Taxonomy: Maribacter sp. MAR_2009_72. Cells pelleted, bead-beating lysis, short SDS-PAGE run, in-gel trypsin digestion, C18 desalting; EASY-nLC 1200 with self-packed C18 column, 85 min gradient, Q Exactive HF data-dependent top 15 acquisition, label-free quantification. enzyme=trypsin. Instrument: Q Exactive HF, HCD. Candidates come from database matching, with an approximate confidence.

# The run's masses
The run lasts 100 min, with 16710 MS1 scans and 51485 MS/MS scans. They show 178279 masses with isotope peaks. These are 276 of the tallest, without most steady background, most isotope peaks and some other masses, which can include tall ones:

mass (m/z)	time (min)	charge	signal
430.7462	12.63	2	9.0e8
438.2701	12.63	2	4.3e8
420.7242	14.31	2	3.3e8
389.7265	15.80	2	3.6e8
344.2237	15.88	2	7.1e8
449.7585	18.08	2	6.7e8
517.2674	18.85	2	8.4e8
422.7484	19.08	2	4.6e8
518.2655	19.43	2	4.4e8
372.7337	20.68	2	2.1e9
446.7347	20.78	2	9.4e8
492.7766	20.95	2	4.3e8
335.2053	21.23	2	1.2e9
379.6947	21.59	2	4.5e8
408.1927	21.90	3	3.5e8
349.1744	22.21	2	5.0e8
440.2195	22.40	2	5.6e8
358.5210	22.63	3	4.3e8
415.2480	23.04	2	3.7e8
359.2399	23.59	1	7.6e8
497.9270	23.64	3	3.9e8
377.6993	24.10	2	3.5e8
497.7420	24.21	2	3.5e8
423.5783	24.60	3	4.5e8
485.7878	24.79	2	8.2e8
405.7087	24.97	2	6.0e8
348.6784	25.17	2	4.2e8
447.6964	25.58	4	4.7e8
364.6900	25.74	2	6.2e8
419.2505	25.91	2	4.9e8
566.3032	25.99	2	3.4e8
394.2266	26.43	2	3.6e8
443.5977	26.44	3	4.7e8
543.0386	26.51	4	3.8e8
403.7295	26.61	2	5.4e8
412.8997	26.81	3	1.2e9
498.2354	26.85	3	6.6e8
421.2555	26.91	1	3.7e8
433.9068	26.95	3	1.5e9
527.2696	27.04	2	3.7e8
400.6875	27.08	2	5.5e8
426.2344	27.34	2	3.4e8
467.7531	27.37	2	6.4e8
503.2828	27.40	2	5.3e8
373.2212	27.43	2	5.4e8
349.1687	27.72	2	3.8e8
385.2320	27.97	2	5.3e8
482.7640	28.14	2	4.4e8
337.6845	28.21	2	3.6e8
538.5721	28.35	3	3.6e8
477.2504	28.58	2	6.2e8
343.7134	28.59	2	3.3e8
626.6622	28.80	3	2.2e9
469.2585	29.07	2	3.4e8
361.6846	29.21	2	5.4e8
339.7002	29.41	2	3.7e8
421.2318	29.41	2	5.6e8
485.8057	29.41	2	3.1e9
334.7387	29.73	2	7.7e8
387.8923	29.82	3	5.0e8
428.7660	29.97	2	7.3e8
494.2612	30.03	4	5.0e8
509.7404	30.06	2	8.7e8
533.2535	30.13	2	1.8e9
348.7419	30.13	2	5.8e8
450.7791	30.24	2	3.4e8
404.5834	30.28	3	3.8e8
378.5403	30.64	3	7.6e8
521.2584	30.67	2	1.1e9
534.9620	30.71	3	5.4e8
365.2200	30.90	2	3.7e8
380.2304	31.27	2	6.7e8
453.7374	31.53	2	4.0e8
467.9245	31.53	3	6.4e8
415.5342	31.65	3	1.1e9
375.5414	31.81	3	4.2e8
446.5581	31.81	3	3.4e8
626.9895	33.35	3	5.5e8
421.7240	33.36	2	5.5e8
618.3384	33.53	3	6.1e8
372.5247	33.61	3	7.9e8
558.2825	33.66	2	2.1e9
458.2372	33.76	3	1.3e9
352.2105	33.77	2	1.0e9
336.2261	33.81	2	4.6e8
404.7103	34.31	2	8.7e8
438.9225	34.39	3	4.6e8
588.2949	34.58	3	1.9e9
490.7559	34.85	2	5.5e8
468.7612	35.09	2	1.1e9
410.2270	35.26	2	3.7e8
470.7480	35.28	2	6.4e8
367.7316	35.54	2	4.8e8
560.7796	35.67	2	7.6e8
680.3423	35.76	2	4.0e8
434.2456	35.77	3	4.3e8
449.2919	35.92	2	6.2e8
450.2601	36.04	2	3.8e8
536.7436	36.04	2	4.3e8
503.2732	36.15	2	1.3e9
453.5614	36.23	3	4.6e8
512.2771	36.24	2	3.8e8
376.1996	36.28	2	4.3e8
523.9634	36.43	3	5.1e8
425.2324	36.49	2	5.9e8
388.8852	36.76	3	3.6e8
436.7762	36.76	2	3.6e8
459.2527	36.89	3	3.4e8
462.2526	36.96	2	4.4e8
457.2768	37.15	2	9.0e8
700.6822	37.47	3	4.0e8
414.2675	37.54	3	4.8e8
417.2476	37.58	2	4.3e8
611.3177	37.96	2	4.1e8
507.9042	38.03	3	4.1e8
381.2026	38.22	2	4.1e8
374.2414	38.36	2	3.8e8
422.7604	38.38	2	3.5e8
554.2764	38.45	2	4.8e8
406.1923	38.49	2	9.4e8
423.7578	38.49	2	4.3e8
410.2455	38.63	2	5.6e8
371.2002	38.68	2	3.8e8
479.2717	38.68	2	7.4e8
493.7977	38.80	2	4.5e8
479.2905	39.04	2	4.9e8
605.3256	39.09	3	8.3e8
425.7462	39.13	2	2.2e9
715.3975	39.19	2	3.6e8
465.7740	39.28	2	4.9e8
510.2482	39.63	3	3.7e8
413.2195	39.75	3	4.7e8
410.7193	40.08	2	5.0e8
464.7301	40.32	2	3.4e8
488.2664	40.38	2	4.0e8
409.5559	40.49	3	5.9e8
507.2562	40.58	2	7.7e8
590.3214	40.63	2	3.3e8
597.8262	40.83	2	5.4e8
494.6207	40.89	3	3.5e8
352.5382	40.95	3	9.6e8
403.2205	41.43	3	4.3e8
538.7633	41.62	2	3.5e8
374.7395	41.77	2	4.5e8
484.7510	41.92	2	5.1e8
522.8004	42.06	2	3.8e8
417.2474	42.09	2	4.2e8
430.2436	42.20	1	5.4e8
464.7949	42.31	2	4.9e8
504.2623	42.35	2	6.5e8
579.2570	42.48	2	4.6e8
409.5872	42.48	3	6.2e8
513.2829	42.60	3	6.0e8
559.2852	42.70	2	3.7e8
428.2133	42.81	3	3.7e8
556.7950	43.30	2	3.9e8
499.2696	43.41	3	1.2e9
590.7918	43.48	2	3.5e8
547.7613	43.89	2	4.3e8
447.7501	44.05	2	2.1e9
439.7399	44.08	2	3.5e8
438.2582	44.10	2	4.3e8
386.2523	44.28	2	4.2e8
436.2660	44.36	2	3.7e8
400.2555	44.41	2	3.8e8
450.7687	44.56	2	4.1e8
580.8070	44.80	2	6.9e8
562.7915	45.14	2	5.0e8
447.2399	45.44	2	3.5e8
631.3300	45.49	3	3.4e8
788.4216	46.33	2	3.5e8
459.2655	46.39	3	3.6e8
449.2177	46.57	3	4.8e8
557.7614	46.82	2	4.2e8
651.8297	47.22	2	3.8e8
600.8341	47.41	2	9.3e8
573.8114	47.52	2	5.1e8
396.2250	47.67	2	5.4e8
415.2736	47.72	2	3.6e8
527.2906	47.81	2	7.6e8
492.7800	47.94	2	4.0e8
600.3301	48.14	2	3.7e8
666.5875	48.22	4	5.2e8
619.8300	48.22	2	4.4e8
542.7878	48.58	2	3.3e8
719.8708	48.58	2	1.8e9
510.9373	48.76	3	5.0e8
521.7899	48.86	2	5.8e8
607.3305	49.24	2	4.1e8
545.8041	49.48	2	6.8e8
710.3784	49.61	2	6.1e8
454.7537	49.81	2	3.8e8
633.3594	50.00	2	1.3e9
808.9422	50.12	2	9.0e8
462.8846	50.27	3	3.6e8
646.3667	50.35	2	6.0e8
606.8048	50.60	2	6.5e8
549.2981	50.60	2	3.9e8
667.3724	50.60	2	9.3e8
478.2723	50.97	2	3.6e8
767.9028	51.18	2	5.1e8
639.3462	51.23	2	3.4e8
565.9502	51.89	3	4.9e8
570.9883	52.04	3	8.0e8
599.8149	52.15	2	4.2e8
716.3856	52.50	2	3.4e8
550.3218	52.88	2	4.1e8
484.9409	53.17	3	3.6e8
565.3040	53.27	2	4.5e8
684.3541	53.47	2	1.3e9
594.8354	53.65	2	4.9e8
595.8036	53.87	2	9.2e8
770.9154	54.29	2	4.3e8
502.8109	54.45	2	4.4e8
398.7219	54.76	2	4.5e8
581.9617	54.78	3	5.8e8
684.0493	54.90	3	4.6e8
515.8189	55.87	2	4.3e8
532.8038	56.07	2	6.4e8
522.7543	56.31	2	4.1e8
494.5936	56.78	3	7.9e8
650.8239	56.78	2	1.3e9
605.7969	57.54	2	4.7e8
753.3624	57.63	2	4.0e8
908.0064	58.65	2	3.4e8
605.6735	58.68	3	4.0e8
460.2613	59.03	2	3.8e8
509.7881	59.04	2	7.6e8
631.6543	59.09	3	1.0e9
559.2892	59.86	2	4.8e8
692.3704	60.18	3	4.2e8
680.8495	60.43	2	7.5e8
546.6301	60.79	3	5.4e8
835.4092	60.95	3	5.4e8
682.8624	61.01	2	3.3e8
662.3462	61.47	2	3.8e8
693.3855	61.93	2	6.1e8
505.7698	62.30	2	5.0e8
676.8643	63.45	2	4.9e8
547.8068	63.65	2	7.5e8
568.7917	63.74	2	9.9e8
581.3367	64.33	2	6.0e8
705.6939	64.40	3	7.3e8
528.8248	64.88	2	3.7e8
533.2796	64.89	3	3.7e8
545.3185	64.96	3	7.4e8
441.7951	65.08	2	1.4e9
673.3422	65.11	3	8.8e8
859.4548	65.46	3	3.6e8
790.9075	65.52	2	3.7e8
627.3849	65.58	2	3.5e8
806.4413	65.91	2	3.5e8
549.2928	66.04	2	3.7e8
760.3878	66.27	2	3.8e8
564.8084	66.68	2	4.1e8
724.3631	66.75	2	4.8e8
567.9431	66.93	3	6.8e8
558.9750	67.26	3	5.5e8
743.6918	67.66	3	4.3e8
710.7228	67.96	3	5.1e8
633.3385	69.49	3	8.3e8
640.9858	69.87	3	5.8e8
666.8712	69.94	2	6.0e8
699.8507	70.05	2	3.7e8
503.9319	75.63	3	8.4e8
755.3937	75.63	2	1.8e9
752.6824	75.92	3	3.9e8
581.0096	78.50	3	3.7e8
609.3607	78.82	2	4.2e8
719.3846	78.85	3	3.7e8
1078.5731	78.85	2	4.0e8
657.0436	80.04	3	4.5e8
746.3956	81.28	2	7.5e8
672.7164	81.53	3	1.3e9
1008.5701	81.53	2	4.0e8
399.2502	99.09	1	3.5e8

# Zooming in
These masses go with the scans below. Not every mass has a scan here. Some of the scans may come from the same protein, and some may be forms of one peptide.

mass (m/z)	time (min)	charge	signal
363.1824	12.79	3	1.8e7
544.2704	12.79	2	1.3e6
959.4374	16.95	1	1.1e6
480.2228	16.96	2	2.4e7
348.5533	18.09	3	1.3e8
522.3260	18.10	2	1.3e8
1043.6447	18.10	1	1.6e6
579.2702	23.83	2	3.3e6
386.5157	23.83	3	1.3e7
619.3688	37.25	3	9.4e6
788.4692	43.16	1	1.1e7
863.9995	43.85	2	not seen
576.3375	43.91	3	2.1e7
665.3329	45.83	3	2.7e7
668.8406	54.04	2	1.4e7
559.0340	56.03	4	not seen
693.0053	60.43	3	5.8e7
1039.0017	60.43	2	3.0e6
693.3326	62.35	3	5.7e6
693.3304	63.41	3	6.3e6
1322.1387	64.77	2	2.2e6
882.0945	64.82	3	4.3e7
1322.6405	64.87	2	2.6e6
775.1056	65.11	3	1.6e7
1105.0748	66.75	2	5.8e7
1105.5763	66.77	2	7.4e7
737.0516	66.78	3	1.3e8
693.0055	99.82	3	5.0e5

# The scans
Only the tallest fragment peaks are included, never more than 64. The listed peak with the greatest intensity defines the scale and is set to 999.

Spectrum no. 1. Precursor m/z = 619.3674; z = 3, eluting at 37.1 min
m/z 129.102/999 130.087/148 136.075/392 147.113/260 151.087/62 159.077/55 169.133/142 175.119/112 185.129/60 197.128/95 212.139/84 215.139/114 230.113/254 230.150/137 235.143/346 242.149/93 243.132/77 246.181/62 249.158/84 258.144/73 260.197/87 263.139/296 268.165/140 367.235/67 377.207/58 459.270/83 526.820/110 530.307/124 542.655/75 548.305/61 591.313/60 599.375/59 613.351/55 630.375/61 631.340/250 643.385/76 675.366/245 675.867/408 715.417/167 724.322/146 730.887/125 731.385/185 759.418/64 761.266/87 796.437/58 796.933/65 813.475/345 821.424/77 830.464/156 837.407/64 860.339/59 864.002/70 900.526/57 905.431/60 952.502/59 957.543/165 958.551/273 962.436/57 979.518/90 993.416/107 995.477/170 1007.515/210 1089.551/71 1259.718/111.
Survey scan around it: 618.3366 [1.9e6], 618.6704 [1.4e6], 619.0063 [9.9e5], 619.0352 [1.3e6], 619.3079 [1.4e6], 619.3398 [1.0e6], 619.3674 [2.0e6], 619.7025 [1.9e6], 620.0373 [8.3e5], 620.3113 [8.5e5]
Match: KTPVAVSTIKAEEIQLK isolated at M+1 (very high)
Source protein: TonB-dependent receptor (CJ263_09455, A0A223V4V0, Maribacter cobaltidurans)
Ion assignments: 129.102 y1-H2O, 130.087 y1-NH3, 147.113 y1, 212.139 b2-H2O, 230.150 b2, 249.158 b5^2+, 258.144 int AVS, 260.197 y2, 268.165 int PVA, 367.235 int PVAV, 542.655 y15^3+, 613.351 b12^2+, 630.375 y5, 715.417 y13^2+, 759.418 y6, 813.475 y15^2+, 830.464 y7, 864.002 y16^2+, 958.551 y8, 1259.718 y11

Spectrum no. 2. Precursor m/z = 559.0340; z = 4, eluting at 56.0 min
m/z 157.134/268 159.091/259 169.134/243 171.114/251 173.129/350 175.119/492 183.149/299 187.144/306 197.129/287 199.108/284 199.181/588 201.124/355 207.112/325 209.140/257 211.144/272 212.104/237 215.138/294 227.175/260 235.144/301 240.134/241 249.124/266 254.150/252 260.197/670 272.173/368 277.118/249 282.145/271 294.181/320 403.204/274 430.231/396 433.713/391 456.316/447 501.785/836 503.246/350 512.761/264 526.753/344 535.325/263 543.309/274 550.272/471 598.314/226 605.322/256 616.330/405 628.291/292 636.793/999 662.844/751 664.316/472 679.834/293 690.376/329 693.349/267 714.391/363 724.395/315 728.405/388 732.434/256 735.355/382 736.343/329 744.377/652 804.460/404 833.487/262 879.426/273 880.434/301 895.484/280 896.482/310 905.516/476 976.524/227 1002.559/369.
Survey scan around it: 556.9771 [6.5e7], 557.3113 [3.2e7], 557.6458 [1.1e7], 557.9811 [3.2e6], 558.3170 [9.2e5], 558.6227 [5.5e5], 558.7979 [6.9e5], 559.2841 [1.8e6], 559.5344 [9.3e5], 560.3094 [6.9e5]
Match: RASVNSHNWYGLLANFNNR (high)
Source protein: TonB-dependent receptor (CJ263_09455, A0A223V4V0, Maribacter cobaltidurans)
Ion assignments: 159.091 W immonium, 175.119 y1, 403.204 y3, 433.713 b8^2+, 526.753 b9^2+, 550.272 y4, 628.291 b11-NH3^2+, 636.793 b11^2+, 664.316 y5, 693.349 b12^2+, 735.355 y6

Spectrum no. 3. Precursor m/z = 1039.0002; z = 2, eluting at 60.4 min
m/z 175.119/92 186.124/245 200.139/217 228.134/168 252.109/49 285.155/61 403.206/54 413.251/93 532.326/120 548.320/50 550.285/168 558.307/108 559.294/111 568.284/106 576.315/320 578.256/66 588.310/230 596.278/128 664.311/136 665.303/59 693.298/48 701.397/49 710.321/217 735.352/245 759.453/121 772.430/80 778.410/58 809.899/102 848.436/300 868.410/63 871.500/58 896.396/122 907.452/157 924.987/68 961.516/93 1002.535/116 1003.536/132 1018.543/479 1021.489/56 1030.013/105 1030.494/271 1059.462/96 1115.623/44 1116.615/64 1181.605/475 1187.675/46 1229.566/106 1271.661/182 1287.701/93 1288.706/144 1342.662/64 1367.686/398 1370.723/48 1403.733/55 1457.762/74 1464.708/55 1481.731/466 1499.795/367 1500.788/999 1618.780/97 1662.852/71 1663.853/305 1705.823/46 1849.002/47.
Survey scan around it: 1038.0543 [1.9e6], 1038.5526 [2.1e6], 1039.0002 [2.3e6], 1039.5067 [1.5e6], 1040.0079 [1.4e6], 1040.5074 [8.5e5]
Against scan 2, this peptide measures about 156.12 Da lighter. Shared peaks include scan 2's y1, y3, y5 and y6.
Match: ASVNSHNWYGLLANFNNR (very high)
Source protein: TonB-dependent receptor (CJ263_09455, A0A223V4V0, Maribacter cobaltidurans)
Ion assignments: 175.119 y1, 252.109 int HN, 403.206 y3, 568.284 a6, 596.278 b6, 664.311 y5, 693.298 b7-NH3, 710.321 b7, 735.352 y6, 809.899 y13^2+, 848.436 y7, 868.410 a8, 896.396 b8, 961.516 y8, 1018.543 y9, 1030.494 precursor-NH3^2+, 1059.462 b9, 1181.605 y10, 1229.566 b11, 1342.662 b12, 1367.686 y11, 1464.708 y12-NH3, 1481.731 y12, 1618.780 y13, 1705.823 y14
Looks chimeric with: VYGGELSVGDEVVALPSQTR, 2+, precursor 1038.54. Ions: 588.310 y5, 701.397 y6, 772.430 y7, 871.500 y8, 1271.661 y12, 1370.723 y13, 1457.762 y14

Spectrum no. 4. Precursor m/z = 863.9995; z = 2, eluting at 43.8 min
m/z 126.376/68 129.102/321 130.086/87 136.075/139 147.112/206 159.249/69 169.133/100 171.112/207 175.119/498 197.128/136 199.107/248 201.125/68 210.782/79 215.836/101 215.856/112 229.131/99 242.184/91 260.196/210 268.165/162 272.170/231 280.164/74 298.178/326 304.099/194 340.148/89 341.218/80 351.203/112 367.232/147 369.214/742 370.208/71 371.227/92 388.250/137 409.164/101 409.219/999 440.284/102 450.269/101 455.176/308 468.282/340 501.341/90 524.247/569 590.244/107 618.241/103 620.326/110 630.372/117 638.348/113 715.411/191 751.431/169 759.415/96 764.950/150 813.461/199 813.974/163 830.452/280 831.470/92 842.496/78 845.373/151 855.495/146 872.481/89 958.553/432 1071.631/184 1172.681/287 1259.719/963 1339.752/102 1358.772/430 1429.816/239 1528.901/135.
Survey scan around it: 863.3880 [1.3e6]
Match: TPVAVSTIKAEEIQLK (very high)
Source protein: TonB-dependent receptor (CJ263_09455, A0A223V4V0, Maribacter cobaltidurans)
Ion assignments: 129.102 y1-H2O, 130.086 y1-NH3, 147.112 y1, 169.133 int PV-CO, 171.112 a2, 197.128 int PV, 199.107 b2, 242.184 y2-H2O, 260.196 y2, 268.165 int PVA, 280.164 b3-H2O, 298.178 b3, 341.218 a4, 351.203 b4-H2O, 367.232 int PVAV, 369.214 b4, 371.227 y3-NH3, 388.250 y3, 440.284 a5, 450.269 b5-H2O, 468.282 b5, 501.341 y4, 630.372 y5, 638.348 b7-H2O, 715.411 y13^2+, 751.431 b8-H2O, 759.415 y6, 764.950 y14^2+, 813.461 y15^2+, 830.452 y7, 855.495 precursor-NH3^2+, 958.553 y8, 1071.631 y9, 1172.681 y10, 1259.719 y11, 1339.752 b13, 1358.772 y12, 1429.816 y13, 1528.901 y14

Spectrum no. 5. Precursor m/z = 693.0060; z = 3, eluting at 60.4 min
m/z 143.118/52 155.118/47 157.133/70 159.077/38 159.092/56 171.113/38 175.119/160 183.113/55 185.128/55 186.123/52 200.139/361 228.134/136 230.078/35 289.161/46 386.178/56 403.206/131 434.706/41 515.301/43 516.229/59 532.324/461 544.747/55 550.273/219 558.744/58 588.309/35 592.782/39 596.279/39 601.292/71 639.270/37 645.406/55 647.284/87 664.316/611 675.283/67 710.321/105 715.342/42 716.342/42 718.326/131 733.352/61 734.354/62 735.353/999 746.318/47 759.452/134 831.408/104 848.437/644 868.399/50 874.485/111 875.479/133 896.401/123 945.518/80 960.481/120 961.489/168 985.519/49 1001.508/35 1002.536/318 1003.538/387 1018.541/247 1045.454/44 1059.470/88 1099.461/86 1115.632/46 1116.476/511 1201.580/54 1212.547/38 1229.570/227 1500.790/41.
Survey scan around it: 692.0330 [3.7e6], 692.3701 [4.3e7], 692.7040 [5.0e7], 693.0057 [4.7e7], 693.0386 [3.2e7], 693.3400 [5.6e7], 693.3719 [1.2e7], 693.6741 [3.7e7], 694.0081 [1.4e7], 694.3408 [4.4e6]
Same neutral mass as scan 3, in a different charge state and at about the same time. The peaks in common include scan 3's b9, b11, y1, y3, y5, y6, y7 and y9.
Match: ASVNSHNWYGLLANFNNR (very high)
Source protein: TonB-dependent receptor (CJ263_09455, A0A223V4V0, Maribacter cobaltidurans)
Ion assignments: 143.118 int GL-CO, 157.133 int LA-CO, 159.077 b2, 159.092 W immonium, 171.113 int GL, 175.119 y1, 185.128 int LA, 289.161 y2, 386.178 y3-NH3, 403.206 y3, 550.273 y4, 558.744 b10^2+, 596.279 b6, 647.284 y5-NH3, 664.316 y5, 710.321 b7, 718.326 y6-NH3, 735.353 y6, 831.408 y7-NH3, 848.437 y7, 896.401 b8, 1001.508 y9-NH3, 1018.541 y9, 1059.470 b9, 1099.461 b10-NH3, 1116.476 b10, 1201.580 a11, 1212.547 b11-NH3, 1229.570 b11
Looks chimeric with: NIGKYPDTAIGADNIPLFR, 3+, precursor 692.37. Ions: 228.134 b2, 532.324 y4, 645.406 y5, 759.452 y6, 945.518 y8, 960.481 b9, 1002.536 y9

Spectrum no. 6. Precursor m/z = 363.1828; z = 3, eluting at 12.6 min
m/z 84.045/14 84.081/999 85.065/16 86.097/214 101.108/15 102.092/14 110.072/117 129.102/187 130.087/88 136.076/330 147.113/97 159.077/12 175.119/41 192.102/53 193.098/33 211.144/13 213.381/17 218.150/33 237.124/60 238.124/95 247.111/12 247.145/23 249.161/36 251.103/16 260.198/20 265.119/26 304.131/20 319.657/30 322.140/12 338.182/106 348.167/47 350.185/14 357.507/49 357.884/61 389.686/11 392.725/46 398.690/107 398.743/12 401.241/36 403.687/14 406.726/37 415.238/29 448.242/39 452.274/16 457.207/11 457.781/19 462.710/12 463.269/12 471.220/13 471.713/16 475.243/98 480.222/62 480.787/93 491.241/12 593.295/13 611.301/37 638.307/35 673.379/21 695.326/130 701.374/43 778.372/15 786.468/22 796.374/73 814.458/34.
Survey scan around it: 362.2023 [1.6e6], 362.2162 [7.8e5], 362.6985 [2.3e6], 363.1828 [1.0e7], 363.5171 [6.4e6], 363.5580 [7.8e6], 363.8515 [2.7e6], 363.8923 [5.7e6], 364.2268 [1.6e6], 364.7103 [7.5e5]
Match: KYTGYHYR (very high)
Source protein: TonB-dependent receptor (CJ263_09455, A0A223V4V0, Maribacter cobaltidurans)
Ion assignments: 84.081 K-NH3 immonium, 101.108 a1, 110.072 H immonium, 136.076 Y immonium, 175.119 y1, 238.124 y3^2+, 304.131 int YTG-H2O, 319.657 y4^2+, 322.140 int YTG, 338.182 y2, 348.167 y5^2+, 357.507 precursor-NH3^3+, 389.686 y6-H2O^2+, 398.690 y6^2+, 471.220 y7-H2O^2+, 471.713 y7-NH3^2+, 475.243 y3, 480.222 y7^2+, 638.307 y4, 695.326 y5, 796.374 y6

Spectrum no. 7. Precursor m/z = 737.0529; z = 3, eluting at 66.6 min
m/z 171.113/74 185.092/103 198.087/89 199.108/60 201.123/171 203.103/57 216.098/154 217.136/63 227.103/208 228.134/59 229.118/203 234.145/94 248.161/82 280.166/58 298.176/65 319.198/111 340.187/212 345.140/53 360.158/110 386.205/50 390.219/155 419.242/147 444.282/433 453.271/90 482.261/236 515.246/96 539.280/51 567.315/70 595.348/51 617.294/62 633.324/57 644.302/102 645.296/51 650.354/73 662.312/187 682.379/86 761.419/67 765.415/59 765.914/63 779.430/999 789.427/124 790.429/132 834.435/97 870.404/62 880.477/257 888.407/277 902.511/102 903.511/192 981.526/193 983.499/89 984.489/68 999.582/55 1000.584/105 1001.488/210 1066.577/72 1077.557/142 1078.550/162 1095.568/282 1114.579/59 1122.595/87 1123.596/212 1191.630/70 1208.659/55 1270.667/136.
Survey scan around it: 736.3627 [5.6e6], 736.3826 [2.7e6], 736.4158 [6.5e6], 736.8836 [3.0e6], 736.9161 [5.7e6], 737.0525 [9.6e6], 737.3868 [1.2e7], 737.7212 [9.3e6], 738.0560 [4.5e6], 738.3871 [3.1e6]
Match: LGSQEFPEILNTTPSIYATK (very high)
Source protein: TonB-dependent receptor (CJ263_09455, A0A223V4V0, Maribacter cobaltidurans)
Ion assignments: 171.113 b2, 185.092 int PS, 198.087 int SQ-H2O, 199.108 int TP, 201.123 int SI, 203.103 int TT, 216.098 int SQ, 227.103 int PE, 228.134 int LN, 248.161 y2, 298.176 y5^2+, 319.198 y3, 340.187 int PEI, 345.140 int SQE, 386.205 b4, 390.219 y7^2+, 453.271 int PEIL, 482.261 y4, 515.246 b5, 539.280 y10-H2O^2+, 567.315 int PEILN, 595.348 y5, 633.324 int PSIYAT, 644.302 b6-H2O, 662.312 b6, 682.379 y6, 761.419 y7-H2O, 765.415 y14-H2O^2+, 765.914 y14-NH3^2+, 779.430 y7, 870.404 b8-H2O, 880.477 y8, 888.407 b8, 981.526 y9, 1001.488 b9, 1077.557 y10-H2O, 1078.550 y10-NH3, 1095.568 y10, 1114.579 b10, 1191.630 y11-NH3, 1208.659 y11

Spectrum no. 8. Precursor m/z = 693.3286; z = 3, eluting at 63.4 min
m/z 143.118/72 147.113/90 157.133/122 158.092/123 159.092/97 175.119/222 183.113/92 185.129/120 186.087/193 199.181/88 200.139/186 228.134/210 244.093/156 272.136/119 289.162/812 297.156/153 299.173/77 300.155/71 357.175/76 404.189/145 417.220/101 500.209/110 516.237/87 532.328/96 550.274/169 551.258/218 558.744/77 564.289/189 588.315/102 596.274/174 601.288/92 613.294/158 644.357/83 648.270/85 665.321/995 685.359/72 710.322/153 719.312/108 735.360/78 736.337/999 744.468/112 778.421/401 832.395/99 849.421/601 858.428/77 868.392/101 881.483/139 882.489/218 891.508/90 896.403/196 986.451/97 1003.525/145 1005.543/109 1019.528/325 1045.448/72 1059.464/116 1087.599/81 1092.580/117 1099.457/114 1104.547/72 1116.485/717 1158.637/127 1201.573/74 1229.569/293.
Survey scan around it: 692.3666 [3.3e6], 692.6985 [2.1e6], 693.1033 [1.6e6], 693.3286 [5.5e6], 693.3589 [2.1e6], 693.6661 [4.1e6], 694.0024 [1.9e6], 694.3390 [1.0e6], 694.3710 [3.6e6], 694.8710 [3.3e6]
Against scan 5, the neutral mass is about 0.97 Da heavier. Shared peaks include scan 5's b7, b8, b9, b10, b10^2+, b11, y1 and y2. Shifted by that mass: that scan's y6 to 736.337, y7 to 849.421, y9 to 1019.528.
Match: ASVNSHNWYGLLANFN(+0.98)NR (very high)
Source protein: TonB-dependent receptor (CJ263_09455, A0A223V4V0, Maribacter cobaltidurans)
Ion assignments: 157.133 int LA-CO, 158.092 y1-NH3, 159.092 W immonium, 175.119 y1, 185.129 int LA, 186.087 int AN, 272.136 y2-NH3, 289.162 y2, 299.173 int LAN, 404.189 y3, 551.258 y4, 558.744 b10^2+, 596.274 b6, 648.270 y5-NH3, 710.322 b7, 719.312 y6-NH3, 736.337 y6, 832.395 y7-NH3, 849.421 y7, 896.403 b8, 1019.528 y9, 1059.464 b9, 1099.457 b10-NH3, 1116.485 b10, 1201.573 a11, 1229.569 b11

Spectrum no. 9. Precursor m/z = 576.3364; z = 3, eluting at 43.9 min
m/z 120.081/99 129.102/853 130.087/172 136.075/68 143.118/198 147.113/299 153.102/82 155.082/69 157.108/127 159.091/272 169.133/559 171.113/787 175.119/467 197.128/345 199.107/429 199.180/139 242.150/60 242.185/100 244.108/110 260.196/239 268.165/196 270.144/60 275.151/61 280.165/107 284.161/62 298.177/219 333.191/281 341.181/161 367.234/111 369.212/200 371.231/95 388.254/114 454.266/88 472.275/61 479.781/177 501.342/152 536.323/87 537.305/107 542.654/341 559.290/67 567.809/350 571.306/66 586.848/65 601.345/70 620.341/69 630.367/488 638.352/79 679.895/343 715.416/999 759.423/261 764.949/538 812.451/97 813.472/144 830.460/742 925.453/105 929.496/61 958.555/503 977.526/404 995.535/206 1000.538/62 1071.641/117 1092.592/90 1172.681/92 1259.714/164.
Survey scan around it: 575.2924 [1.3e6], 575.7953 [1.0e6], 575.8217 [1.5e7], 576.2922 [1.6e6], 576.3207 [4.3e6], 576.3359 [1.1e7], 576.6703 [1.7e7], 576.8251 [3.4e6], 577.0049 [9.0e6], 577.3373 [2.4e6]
Same neutral mass as scan 4, in a different charge state and at about the same time. The peaks in common include scan 4's y7, y8, y9, y10, y11, y13^2+, y14^2+ and y15^2+.
Match: TPVAVSTIKAEEIQLK (very high)
Source protein: TonB-dependent receptor (CJ263_09455, A0A223V4V0, Maribacter cobaltidurans)
Ion assignments: 129.102 y1-H2O, 130.087 y1-NH3, 147.113 y1, 169.133 int PV-CO, 171.113 a2, 197.128 int PV, 199.107 b2, 242.150 int IQ, 242.185 y2-H2O, 260.196 y2, 268.165 int PVA, 280.165 b3-H2O, 298.177 b3, 367.234 int PVAV, 369.212 b4, 371.231 y3-NH3, 388.254 y3, 454.266 int PVAVS, 479.781 y8^2+, 501.342 y4, 536.323 y9^2+, 537.305 b6-H2O, 542.654 y15^3+, 586.848 y10^2+, 630.367 y11^2+, 638.352 b7-H2O, 679.895 y12^2+, 715.416 y13^2+, 759.423 y6, 764.949 y14^2+, 812.451 y7-H2O, 813.472 y15^2+, 830.460 y7, 958.555 y8, 1071.641 y9, 1172.681 y10, 1259.714 y11

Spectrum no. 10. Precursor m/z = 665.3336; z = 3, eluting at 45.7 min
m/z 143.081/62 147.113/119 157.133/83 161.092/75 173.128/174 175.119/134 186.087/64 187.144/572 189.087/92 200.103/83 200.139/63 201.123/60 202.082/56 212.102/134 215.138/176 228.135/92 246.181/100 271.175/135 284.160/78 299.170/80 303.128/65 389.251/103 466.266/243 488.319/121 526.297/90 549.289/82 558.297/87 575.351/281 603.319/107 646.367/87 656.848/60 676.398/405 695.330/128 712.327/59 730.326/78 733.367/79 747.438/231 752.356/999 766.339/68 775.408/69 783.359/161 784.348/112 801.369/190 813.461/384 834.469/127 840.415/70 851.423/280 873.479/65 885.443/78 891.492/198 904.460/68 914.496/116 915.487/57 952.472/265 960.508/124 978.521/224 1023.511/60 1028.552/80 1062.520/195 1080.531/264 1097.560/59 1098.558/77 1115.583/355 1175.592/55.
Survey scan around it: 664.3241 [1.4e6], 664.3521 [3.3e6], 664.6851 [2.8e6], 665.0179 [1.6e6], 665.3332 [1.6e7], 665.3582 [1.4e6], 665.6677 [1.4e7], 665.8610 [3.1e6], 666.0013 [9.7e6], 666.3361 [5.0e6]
Match: TSLNAEGGAIGATVGNDGYVK (very high)
Source protein: TonB-dependent receptor (CJ263_09455, A0A223V4V0, Maribacter cobaltidurans)
Ion assignments: 147.113 y1, 161.092 a2, 186.087 int GGA, 189.087 b2, 246.181 y2, 284.160 b3-H2O, 466.266 y4, 695.330 y6, 712.327 b8-H2O, 752.356 y7, 783.359 b9-H2O, 784.348 b9-NH3, 801.369 b9, 851.423 y8, 952.472 y9, 1023.511 y10, 1062.520 y11-H2O, 1080.531 y11, 1175.592 y12-H2O
Looks chimeric with: AAGVNITSGGGMSGSATSVTIR, 3+, precursor 665.34. Ions: 143.081 b2, 175.119 y1, 200.103 b3, 299.170 b4, 389.251 y3, 488.319 y4, 526.297 b6, 575.351 y5, 676.398 y6, 747.438 y7, 834.469 y8, 885.443 b11, 891.492 y9, 978.521 y10

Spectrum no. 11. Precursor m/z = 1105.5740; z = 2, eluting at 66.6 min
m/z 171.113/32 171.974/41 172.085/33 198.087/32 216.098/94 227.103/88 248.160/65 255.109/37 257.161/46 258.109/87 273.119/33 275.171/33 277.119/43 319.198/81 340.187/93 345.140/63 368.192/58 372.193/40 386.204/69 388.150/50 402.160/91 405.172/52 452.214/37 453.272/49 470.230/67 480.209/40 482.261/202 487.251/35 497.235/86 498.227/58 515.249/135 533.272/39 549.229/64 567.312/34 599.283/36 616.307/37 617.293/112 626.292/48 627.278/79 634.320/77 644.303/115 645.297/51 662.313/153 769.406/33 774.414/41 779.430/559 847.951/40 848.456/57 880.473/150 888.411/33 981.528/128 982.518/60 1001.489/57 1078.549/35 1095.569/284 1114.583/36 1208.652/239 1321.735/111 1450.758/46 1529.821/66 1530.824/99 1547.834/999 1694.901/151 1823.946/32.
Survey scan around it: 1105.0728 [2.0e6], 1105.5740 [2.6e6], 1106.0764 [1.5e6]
Match: LGSQEFPEILNTTPSIYATK isolated at M+1 (very high)
Source protein: TonB-dependent receptor (CJ263_09455, A0A223V4V0, Maribacter cobaltidurans)
Ion assignments: 171.113 b2, 198.087 int SQ-H2O, 216.098 int SQ, 227.103 int PE, 248.160 y2, 255.109 int GSQ-H2O, 258.109 int QE, 273.119 int GSQ, 277.119 int EF, 319.198 y3, 340.187 int PEI, 345.140 int SQE, 368.192 b4-H2O, 386.204 b4, 402.160 int GSQE, 453.272 int PEIL, 482.261 y4, 487.251 a5, 497.235 b5-H2O, 515.249 b5, 567.312 int PEILN, 634.320 a6, 644.303 b6-H2O, 662.313 b6, 774.414 y14^2+, 779.430 y7, 847.951 y15^2+, 848.456 y15^2+ M+1, 880.473 y8, 888.411 b8, 981.528 y9, 1001.489 b9, 1078.549 y10-NH3, 1095.569 y10, 1114.583 b10, 1208.652 y11, 1321.735 y12, 1529.821 y14-H2O, 1530.824 y14-H2O M+1, 1547.834 y14, 1694.901 y15, 1823.946 y16

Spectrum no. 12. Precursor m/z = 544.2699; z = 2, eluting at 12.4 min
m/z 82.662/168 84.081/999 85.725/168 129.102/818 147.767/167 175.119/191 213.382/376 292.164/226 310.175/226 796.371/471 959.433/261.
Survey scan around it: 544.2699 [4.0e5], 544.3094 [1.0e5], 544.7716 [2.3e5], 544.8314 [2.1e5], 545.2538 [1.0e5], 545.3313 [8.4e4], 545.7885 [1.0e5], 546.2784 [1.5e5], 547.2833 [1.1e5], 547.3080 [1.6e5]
Match: KYTGYHYR (high)
Source protein: TonB-dependent receptor (CJ263_09455, A0A223V4V0, Maribacter cobaltidurans)
Ion assignments: 84.081 K-NH3 immonium, 175.119 y1, 292.164 b2, 796.371 y6, 959.433 y7

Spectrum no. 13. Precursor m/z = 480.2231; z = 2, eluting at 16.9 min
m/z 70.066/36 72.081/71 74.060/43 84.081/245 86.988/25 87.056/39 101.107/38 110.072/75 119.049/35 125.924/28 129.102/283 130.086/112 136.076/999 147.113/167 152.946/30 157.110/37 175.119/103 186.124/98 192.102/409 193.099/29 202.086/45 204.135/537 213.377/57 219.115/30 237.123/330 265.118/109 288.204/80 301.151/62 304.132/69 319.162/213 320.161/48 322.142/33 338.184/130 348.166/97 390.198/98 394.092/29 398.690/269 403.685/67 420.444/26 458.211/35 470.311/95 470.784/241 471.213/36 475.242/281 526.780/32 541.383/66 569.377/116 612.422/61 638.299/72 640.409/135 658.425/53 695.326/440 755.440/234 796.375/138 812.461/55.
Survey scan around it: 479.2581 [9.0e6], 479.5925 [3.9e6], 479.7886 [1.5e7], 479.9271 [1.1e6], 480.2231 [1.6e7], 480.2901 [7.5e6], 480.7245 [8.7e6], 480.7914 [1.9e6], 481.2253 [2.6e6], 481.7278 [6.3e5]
Against scan 6, the neutral mass is about 128.09 Da lighter. The peaks in common include that scan's y1, y2, y3, y4, y5, y5^2+, y6 and y6^2+.
Match: YTGYHYR (very high)
Source protein: TonB-dependent receptor (CJ263_09455, A0A223V4V0, Maribacter cobaltidurans)
Ion assignments: 74.060 T immonium, 110.072 H immonium, 136.076 Y immonium, 157.110 y1-H2O, 175.119 y1, 237.123 a2, 265.118 b2, 304.132 b3-H2O, 322.142 b3, 338.184 y2, 348.166 y5^2+, 398.690 y6^2+, 458.211 y3-NH3, 471.213 precursor-H2O^2+, 475.242 y3, 638.299 y4, 695.326 y5, 796.375 y6

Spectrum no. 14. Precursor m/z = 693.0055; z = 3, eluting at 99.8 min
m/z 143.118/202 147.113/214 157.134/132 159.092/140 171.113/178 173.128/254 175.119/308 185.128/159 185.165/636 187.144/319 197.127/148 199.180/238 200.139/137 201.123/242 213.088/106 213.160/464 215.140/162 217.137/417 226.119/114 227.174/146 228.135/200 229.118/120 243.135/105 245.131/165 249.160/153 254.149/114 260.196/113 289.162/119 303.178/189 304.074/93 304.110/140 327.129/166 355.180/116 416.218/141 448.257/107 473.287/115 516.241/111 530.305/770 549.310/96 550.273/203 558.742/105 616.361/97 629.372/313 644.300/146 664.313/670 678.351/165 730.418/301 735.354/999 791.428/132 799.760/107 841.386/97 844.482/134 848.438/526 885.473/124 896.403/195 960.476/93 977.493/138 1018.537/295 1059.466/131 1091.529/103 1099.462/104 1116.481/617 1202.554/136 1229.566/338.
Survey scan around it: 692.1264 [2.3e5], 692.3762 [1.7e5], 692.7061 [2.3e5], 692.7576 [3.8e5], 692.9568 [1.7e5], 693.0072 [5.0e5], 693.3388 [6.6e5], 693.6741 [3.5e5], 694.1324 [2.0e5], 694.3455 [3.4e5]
Same precursor as scan 5, but 39 min later. Shared peaks include that scan's b11, y1, y2, y4, y5, y6, y7 and y9.
Match: ASVNSHNWYGLLANFNNR (very high)
Source protein: TonB-dependent receptor (CJ263_09455, A0A223V4V0, Maribacter cobaltidurans)
Ion assignments: 159.092 W immonium, 175.119 y1, 289.162 y2, 550.273 y4, 558.742 b10^2+, 664.313 y5, 735.354 y6, 848.438 y7, 896.403 b8, 1018.537 y9, 1059.466 b9, 1099.462 b10-NH3, 1116.481 b10, 1229.566 b11

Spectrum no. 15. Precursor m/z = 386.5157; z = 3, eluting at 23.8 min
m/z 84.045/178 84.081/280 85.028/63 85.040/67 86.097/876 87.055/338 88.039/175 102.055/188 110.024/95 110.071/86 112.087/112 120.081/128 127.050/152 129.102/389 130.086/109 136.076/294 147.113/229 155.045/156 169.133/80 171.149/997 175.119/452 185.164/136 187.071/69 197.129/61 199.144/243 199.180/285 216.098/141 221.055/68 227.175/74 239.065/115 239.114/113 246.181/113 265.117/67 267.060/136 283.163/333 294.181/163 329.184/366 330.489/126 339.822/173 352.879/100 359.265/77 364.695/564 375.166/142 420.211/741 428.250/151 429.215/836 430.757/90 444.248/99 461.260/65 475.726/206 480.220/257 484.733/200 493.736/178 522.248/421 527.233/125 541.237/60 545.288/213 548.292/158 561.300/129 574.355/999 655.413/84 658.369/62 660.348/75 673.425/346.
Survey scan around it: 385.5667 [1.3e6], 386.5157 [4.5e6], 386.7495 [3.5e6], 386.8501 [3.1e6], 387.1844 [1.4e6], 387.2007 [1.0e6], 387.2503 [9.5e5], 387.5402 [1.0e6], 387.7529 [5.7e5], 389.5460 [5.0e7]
Match: NGEEYSFRR (very high)
Source protein: TonB-dependent receptor (CJ263_09455, A0A223V4V0, Maribacter cobaltidurans)
Ion assignments: 84.045 E-H2O immonium, 87.055 a1, 102.055 E immonium, 112.087 R-NH3 immonium, 120.081 F immonium, 136.076 Y immonium, 155.045 b2-NH3, 175.119 y1, 283.163 y4^2+, 364.695 y5^2+, 420.211 y6-H2O^2+, 429.215 y6^2+, 461.260 y3-NH3, 484.733 y7-H2O^2+, 493.736 y7^2+, 522.248 y8^2+, 548.292 y4-NH3

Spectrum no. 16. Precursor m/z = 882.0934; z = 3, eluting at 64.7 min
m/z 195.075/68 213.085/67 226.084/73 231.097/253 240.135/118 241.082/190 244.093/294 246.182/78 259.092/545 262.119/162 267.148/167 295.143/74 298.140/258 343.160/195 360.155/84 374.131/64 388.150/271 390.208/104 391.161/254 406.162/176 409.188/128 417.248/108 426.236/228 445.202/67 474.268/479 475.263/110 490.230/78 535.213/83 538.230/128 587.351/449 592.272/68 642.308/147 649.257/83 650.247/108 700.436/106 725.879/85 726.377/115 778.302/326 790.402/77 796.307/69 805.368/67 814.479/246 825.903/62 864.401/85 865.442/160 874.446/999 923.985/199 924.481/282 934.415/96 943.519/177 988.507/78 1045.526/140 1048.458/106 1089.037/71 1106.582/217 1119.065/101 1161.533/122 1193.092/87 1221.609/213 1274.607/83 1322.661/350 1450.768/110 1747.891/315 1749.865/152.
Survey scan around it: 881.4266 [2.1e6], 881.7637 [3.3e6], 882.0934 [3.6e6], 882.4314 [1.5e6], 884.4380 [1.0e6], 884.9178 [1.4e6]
Match: EEFFSETPPEKTDYENILGGNVK isolated at M+1 (very high)
Source protein: TonB-dependent receptor (CJ263_09455, A0A223V4V0, Maribacter cobaltidurans)
Ion assignments: 231.097 a2, 241.082 b2-H2O, 246.182 y2, 259.092 b2, 388.150 b3-H2O, 406.162 b3, 417.248 y4, 474.268 y5, 535.213 b4-H2O, 587.351 y6, 700.436 y7, 725.879 y13^2+, 726.377 y13^2+ M+1, 790.402 y14^2+, 814.479 y8, 943.519 y9, 1106.582 y10, 1193.092 y21^2+, 1221.609 y11, 1322.661 y12, 1450.768 y13

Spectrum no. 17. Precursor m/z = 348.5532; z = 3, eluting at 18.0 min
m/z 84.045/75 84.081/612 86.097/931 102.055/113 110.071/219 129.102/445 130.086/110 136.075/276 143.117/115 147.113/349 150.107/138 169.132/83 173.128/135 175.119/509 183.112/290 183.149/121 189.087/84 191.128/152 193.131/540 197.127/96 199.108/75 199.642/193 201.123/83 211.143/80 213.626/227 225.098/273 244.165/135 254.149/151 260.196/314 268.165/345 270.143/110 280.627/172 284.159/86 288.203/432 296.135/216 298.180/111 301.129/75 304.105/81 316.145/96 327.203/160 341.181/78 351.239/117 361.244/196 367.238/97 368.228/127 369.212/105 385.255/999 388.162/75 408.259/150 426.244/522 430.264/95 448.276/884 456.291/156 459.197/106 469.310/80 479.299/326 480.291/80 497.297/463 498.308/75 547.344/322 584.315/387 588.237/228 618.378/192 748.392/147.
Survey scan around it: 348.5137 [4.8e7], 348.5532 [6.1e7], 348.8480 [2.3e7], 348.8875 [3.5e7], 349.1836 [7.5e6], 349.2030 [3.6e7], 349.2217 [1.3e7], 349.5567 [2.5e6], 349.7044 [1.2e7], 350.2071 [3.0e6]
Match: KTPVAVSTIK (very high)
Source protein: TonB-dependent receptor (CJ263_09455, A0A223V4V0, Maribacter cobaltidurans)
Ion assignments: 84.081 K-NH3 immonium, 86.097 L/I immonium, 129.102 y1-H2O, 130.086 y1-NH3, 147.113 y1, 260.196 y2, 268.165 int PVA, 327.203 b3, 361.244 y3, 369.212 int TPVA, 408.259 b4-H2O, 430.264 y4-H2O, 448.276 y4, 479.299 b5-H2O, 547.344 y5, 618.378 y6
Looks chimeric with: ASHYEAPIR, 3+, precursor 348.51. Ions: 175.119 y1, 288.203 y2, 296.135 b3, 385.255 y3, 456.291 y4, 459.197 b4, 588.237 b5, 748.392 y6

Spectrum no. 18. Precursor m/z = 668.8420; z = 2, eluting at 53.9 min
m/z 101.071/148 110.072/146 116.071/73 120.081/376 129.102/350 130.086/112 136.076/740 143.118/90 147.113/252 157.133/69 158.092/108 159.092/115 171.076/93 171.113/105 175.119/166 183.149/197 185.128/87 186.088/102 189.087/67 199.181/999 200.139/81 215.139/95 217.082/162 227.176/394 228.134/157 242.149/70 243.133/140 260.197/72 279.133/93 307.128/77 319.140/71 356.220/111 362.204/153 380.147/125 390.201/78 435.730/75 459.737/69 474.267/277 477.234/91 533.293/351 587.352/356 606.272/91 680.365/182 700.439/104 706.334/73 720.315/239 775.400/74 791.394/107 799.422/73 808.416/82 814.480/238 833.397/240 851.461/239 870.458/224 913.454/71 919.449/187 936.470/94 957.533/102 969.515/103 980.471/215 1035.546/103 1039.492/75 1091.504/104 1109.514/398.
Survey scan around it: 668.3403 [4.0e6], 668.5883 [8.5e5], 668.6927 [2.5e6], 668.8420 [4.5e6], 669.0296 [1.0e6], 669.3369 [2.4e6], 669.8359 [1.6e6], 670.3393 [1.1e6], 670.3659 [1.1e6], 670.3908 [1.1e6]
Match: TDYE(+14.02)NILGGNVK (high)
Source protein: TonB-dependent receptor (CJ263_09455, A0A223V4V0, Maribacter cobaltidurans)
Ion assignments: 129.102 y1-H2O, 130.086 y1-NH3, 136.076 Y immonium, 147.113 y1, 189.087 a2, 217.082 b2, 228.134 int LGG, 380.147 b3, 474.267 y5, 587.352 y6, 700.439 y7, 814.480 y8, 957.533 y9, 1091.504 b10
Looks chimeric with: IIEFLNEDGSAK, 2+, precursor 668.34. Ions: 227.176 b2, 356.220 b3, 362.204 y4, 477.234 y5, 606.272 y6, 720.315 y7, 833.397 y8, 980.471 y9, 1109.514 y10

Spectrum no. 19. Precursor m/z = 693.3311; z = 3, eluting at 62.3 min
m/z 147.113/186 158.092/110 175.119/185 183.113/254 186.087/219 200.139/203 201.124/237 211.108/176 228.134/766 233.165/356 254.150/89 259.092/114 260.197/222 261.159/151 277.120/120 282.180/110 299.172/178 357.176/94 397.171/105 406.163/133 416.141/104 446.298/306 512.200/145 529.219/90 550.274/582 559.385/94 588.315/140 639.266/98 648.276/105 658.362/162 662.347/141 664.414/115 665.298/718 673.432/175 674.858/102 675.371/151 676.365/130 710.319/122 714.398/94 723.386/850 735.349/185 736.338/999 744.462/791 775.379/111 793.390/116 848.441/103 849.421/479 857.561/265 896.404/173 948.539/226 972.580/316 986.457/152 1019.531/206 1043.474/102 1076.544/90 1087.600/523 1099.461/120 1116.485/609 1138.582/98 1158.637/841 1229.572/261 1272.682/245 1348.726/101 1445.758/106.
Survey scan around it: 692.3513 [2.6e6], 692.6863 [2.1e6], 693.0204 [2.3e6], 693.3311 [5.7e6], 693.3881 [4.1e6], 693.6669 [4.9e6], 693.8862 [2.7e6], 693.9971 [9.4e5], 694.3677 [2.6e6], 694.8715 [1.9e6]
Same precursor as scan 8. A modification may sit on another residue here, which would move the fragments between the two sites. The peaks in common include that scan's b7, b8, b10, b11, y1, y6, y7 and y9.
Match: ASVNSHNWYGLLAN(+0.98)FNNR (high)
Source protein: TonB-dependent receptor (CJ263_09455, A0A223V4V0, Maribacter cobaltidurans)
Ion assignments: 158.092 y1-NH3, 175.119 y1, 550.274 y4, 648.276 y5-NH3, 665.298 y5, 710.319 b7, 736.338 y6, 849.421 y7, 896.404 b8, 1019.531 y9, 1099.461 b10-NH3, 1116.485 b10, 1229.572 b11

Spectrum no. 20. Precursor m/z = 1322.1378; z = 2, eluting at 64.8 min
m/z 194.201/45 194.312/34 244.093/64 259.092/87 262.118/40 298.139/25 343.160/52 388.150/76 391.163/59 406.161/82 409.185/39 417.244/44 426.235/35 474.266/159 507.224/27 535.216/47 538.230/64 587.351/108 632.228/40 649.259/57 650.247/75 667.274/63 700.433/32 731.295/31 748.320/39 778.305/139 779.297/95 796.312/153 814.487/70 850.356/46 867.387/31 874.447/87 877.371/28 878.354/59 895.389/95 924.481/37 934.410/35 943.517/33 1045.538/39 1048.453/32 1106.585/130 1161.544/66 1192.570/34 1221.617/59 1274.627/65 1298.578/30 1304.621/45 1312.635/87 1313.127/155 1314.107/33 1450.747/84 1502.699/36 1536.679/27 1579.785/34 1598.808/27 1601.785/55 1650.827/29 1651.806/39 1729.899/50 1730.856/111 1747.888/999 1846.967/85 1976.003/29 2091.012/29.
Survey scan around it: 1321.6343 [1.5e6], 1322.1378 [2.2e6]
Relative to scan 18, the neutral mass is about 1306.59 Da heavier. The peaks in common include scan 18's y5, y6, y7 and y8.
Match: EEFFSETPPEKTDYENILGGNVK (high)
Source protein: TonB-dependent receptor (CJ263_09455, A0A223V4V0, Maribacter cobaltidurans)
Ion assignments: 259.092 b2, 388.150 b3-H2O, 406.161 b3, 417.244 y4, 474.266 y5, 535.216 b4-H2O, 587.351 y6, 700.433 y7, 814.487 y8, 943.517 y9, 1106.585 y10, 1221.617 y11, 1313.127 precursor-H2O^2+, 1450.747 y13, 1579.785 y14, 2091.012 y19

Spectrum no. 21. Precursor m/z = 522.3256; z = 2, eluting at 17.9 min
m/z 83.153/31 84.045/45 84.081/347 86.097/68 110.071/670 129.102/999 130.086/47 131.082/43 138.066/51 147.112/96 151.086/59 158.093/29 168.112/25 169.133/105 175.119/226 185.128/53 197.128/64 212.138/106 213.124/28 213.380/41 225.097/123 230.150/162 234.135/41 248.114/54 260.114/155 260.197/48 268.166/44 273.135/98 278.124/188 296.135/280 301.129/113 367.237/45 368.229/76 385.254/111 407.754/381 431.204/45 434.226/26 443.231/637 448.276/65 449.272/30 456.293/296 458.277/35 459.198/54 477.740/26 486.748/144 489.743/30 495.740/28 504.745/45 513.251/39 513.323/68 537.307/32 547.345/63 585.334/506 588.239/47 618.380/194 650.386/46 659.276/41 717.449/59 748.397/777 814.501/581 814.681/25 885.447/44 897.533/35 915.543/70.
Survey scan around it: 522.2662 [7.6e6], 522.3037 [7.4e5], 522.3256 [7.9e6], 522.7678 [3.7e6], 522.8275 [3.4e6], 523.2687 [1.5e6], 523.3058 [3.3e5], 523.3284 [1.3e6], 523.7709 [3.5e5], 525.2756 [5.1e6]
Same neutral mass as scan 17, at another charge and at about the same time. The peaks in common include scan 17's y1, y2, y4, y5 and y6.
Match: KTPVAVSTIK (very high)
Source protein: TonB-dependent receptor (CJ263_09455, A0A223V4V0, Maribacter cobaltidurans)
Ion assignments: 84.081 K-NH3 immonium, 86.097 L/I immonium, 129.102 y1-H2O, 130.086 y1-NH3, 147.112 y1, 212.138 b2-H2O, 213.124 b2-NH3, 230.150 b2, 260.197 y2, 268.166 int PVA, 407.754 y8^2+, 448.276 y4, 449.272 b9^2+, 458.277 y9^2+, 513.323 precursor-H2O^2+, 547.345 y5, 618.380 y6, 717.449 y7, 814.501 y8, 897.533 b9, 915.543 y9
Looks chimeric with: ASHYEAPIR, 2+, precursor 522.27. Ions: 175.119 y1, 296.135 b3, 385.254 y3, 456.293 y4, 459.198 b4, 585.334 y5, 588.239 b5, 659.276 b6, 748.397 y6

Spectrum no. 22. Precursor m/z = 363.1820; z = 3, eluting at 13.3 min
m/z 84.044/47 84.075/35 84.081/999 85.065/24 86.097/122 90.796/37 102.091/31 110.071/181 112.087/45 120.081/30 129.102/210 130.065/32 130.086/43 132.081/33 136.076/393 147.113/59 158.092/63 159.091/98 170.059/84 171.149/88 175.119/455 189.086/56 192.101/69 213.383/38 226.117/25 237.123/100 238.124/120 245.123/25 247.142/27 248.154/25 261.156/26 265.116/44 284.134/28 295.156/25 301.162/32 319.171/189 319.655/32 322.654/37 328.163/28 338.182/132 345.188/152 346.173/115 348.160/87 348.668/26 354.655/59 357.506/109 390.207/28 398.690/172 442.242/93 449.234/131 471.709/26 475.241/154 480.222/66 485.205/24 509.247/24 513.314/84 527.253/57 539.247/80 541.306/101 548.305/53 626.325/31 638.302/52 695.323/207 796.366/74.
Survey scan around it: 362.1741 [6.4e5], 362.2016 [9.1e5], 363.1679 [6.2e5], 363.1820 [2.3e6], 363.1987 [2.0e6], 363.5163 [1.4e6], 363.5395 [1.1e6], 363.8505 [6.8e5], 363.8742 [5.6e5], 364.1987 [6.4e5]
Same precursor as scan 6. Shared peaks include that scan's y3, y3^2+, y4, y4^2+, y5, y6, y6^2+ and y7^2+.
Match: KYTGYHYR (very high)
Source protein: TonB-dependent receptor (CJ263_09455, A0A223V4V0, Maribacter cobaltidurans)
Ion assignments: 84.081 K-NH3 immonium, 110.071 H immonium, 112.087 R-NH3 immonium, 136.076 Y immonium, 158.092 y1-NH3, 175.119 y1, 238.124 y3^2+, 319.655 y4^2+, 338.182 y2, 357.506 precursor-NH3^3+, 398.690 y6^2+, 471.709 y7-NH3^2+, 475.241 y3, 480.222 y7^2+, 485.205 int YTGY, 638.302 y4, 695.323 y5, 796.366 y6
Looks chimeric with: ERVGVVTSNK, 3+, precursor 363.54. Ions: 147.113 y1, 261.156 y2, 442.242 b4, 449.234 y4, 541.306 b5, 548.305 y5

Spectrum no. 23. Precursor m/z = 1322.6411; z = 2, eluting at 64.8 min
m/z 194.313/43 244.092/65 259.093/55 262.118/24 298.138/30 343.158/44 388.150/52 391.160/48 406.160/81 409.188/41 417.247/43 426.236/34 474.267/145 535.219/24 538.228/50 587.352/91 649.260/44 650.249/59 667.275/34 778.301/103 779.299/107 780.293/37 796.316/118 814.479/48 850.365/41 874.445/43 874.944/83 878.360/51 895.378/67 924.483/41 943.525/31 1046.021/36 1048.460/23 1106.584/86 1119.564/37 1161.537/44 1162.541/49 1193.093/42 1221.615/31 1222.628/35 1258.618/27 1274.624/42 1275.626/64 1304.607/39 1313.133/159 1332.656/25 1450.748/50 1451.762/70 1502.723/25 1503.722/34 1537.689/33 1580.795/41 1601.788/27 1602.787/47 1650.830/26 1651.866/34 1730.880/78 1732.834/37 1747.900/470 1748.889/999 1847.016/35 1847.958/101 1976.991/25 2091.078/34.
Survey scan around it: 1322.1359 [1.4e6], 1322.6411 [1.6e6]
Match: EEFFSETPPEKTDYENILGGNVK isolated at M+1 (high)
Source protein: TonB-dependent receptor (CJ263_09455, A0A223V4V0, Maribacter cobaltidurans)
Ion assignments: 259.093 b2, 388.150 b3-H2O, 406.160 b3, 417.247 y4, 474.267 y5, 535.219 b4-H2O, 587.352 y6, 814.479 y8, 943.525 y9, 1046.021 y19^2+, 1106.584 y10, 1119.564 y20^2+, 1193.093 y21^2+, 1221.615 y11, 1222.628 y11 M+1, 1313.133 precursor-H2O^2+, 1450.748 y13, 1451.762 y13 M+1, 1537.689 b13

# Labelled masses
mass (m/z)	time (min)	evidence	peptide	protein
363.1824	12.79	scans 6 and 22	KYTGYHYR	TonB-dependent receptor (A0A223V4V0)
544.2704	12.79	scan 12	KYTGYHYR	TonB-dependent receptor (A0A223V4V0)
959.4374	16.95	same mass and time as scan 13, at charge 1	YTGYHYR	TonB-dependent receptor (A0A223V4V0)
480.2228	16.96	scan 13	YTGYHYR	TonB-dependent receptor (A0A223V4V0)
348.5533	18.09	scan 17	KTPVAVSTIK	TonB-dependent receptor (A0A223V4V0)
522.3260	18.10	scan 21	KTPVAVSTIK	TonB-dependent receptor (A0A223V4V0)
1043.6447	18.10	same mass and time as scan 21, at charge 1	KTPVAVSTIK	TonB-dependent receptor (A0A223V4V0)
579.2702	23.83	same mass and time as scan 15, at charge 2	NGEEYSFRR	TonB-dependent receptor (A0A223V4V0)
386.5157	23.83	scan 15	NGEEYSFRR	TonB-dependent receptor (A0A223V4V0)
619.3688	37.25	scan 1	KTPVAVSTIKAEEIQLK isolated at M+1	TonB-dependent receptor (A0A223V4V0)
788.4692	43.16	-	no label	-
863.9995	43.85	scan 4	TPVAVSTIKAEEIQLK	TonB-dependent receptor (A0A223V4V0)
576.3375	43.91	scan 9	TPVAVSTIKAEEIQLK	TonB-dependent receptor (A0A223V4V0)
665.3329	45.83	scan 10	TSLNAEGGAIGATVGNDGYVK	TonB-dependent receptor (A0A223V4V0)
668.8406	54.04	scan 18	TDYE(+14.02)NILGGNVK	TonB-dependent receptor (A0A223V4V0)
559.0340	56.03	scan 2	RASVNSHNWYGLLANFNNR	TonB-dependent receptor (A0A223V4V0)
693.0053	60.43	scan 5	ASVNSHNWYGLLANFNNR	TonB-dependent receptor (A0A223V4V0)
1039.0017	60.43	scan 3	ASVNSHNWYGLLANFNNR	TonB-dependent receptor (A0A223V4V0)
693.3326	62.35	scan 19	ASVNSHNWYGLLAN(+0.98)FNNR	TonB-dependent receptor (A0A223V4V0)
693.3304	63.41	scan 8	ASVNSHNWYGLLANFN(+0.98)NR	TonB-dependent receptor (A0A223V4V0)
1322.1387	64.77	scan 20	EEFFSETPPEKTDYENILGGNVK	TonB-dependent receptor (A0A223V4V0)
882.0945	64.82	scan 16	EEFFSETPPEKTDYENILGGNVK isolated at M+1	TonB-dependent receptor (A0A223V4V0)
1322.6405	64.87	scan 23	EEFFSETPPEKTDYENILGGNVK isolated at M+1	TonB-dependent receptor (A0A223V4V0)
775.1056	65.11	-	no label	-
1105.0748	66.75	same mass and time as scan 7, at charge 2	LGSQEFPEILNTTPSIYATK	TonB-dependent receptor (A0A223V4V0)
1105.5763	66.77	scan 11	LGSQEFPEILNTTPSIYATK isolated at M+1	TonB-dependent receptor (A0A223V4V0)
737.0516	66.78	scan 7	LGSQEFPEILNTTPSIYATK	TonB-dependent receptor (A0A223V4V0)
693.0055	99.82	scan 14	ASVNSHNWYGLLANFNNR	TonB-dependent receptor (A0A223V4V0)

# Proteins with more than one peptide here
- Scans 1, 2, 3, 4, 5, 6, 7, 8, 9, 10, 11, 12, 13, 14, 15, 16, 17, 18, 19, 20, 21, 22 and 23: 12 peptides of TonB-dependent receptor (CJ263_09455, A0A223V4V0, Maribacter cobaltidurans). These scans cover residues 116-152, 230-250, 347-355, 461-479, 494-501 and 588-610 of its 901 residues.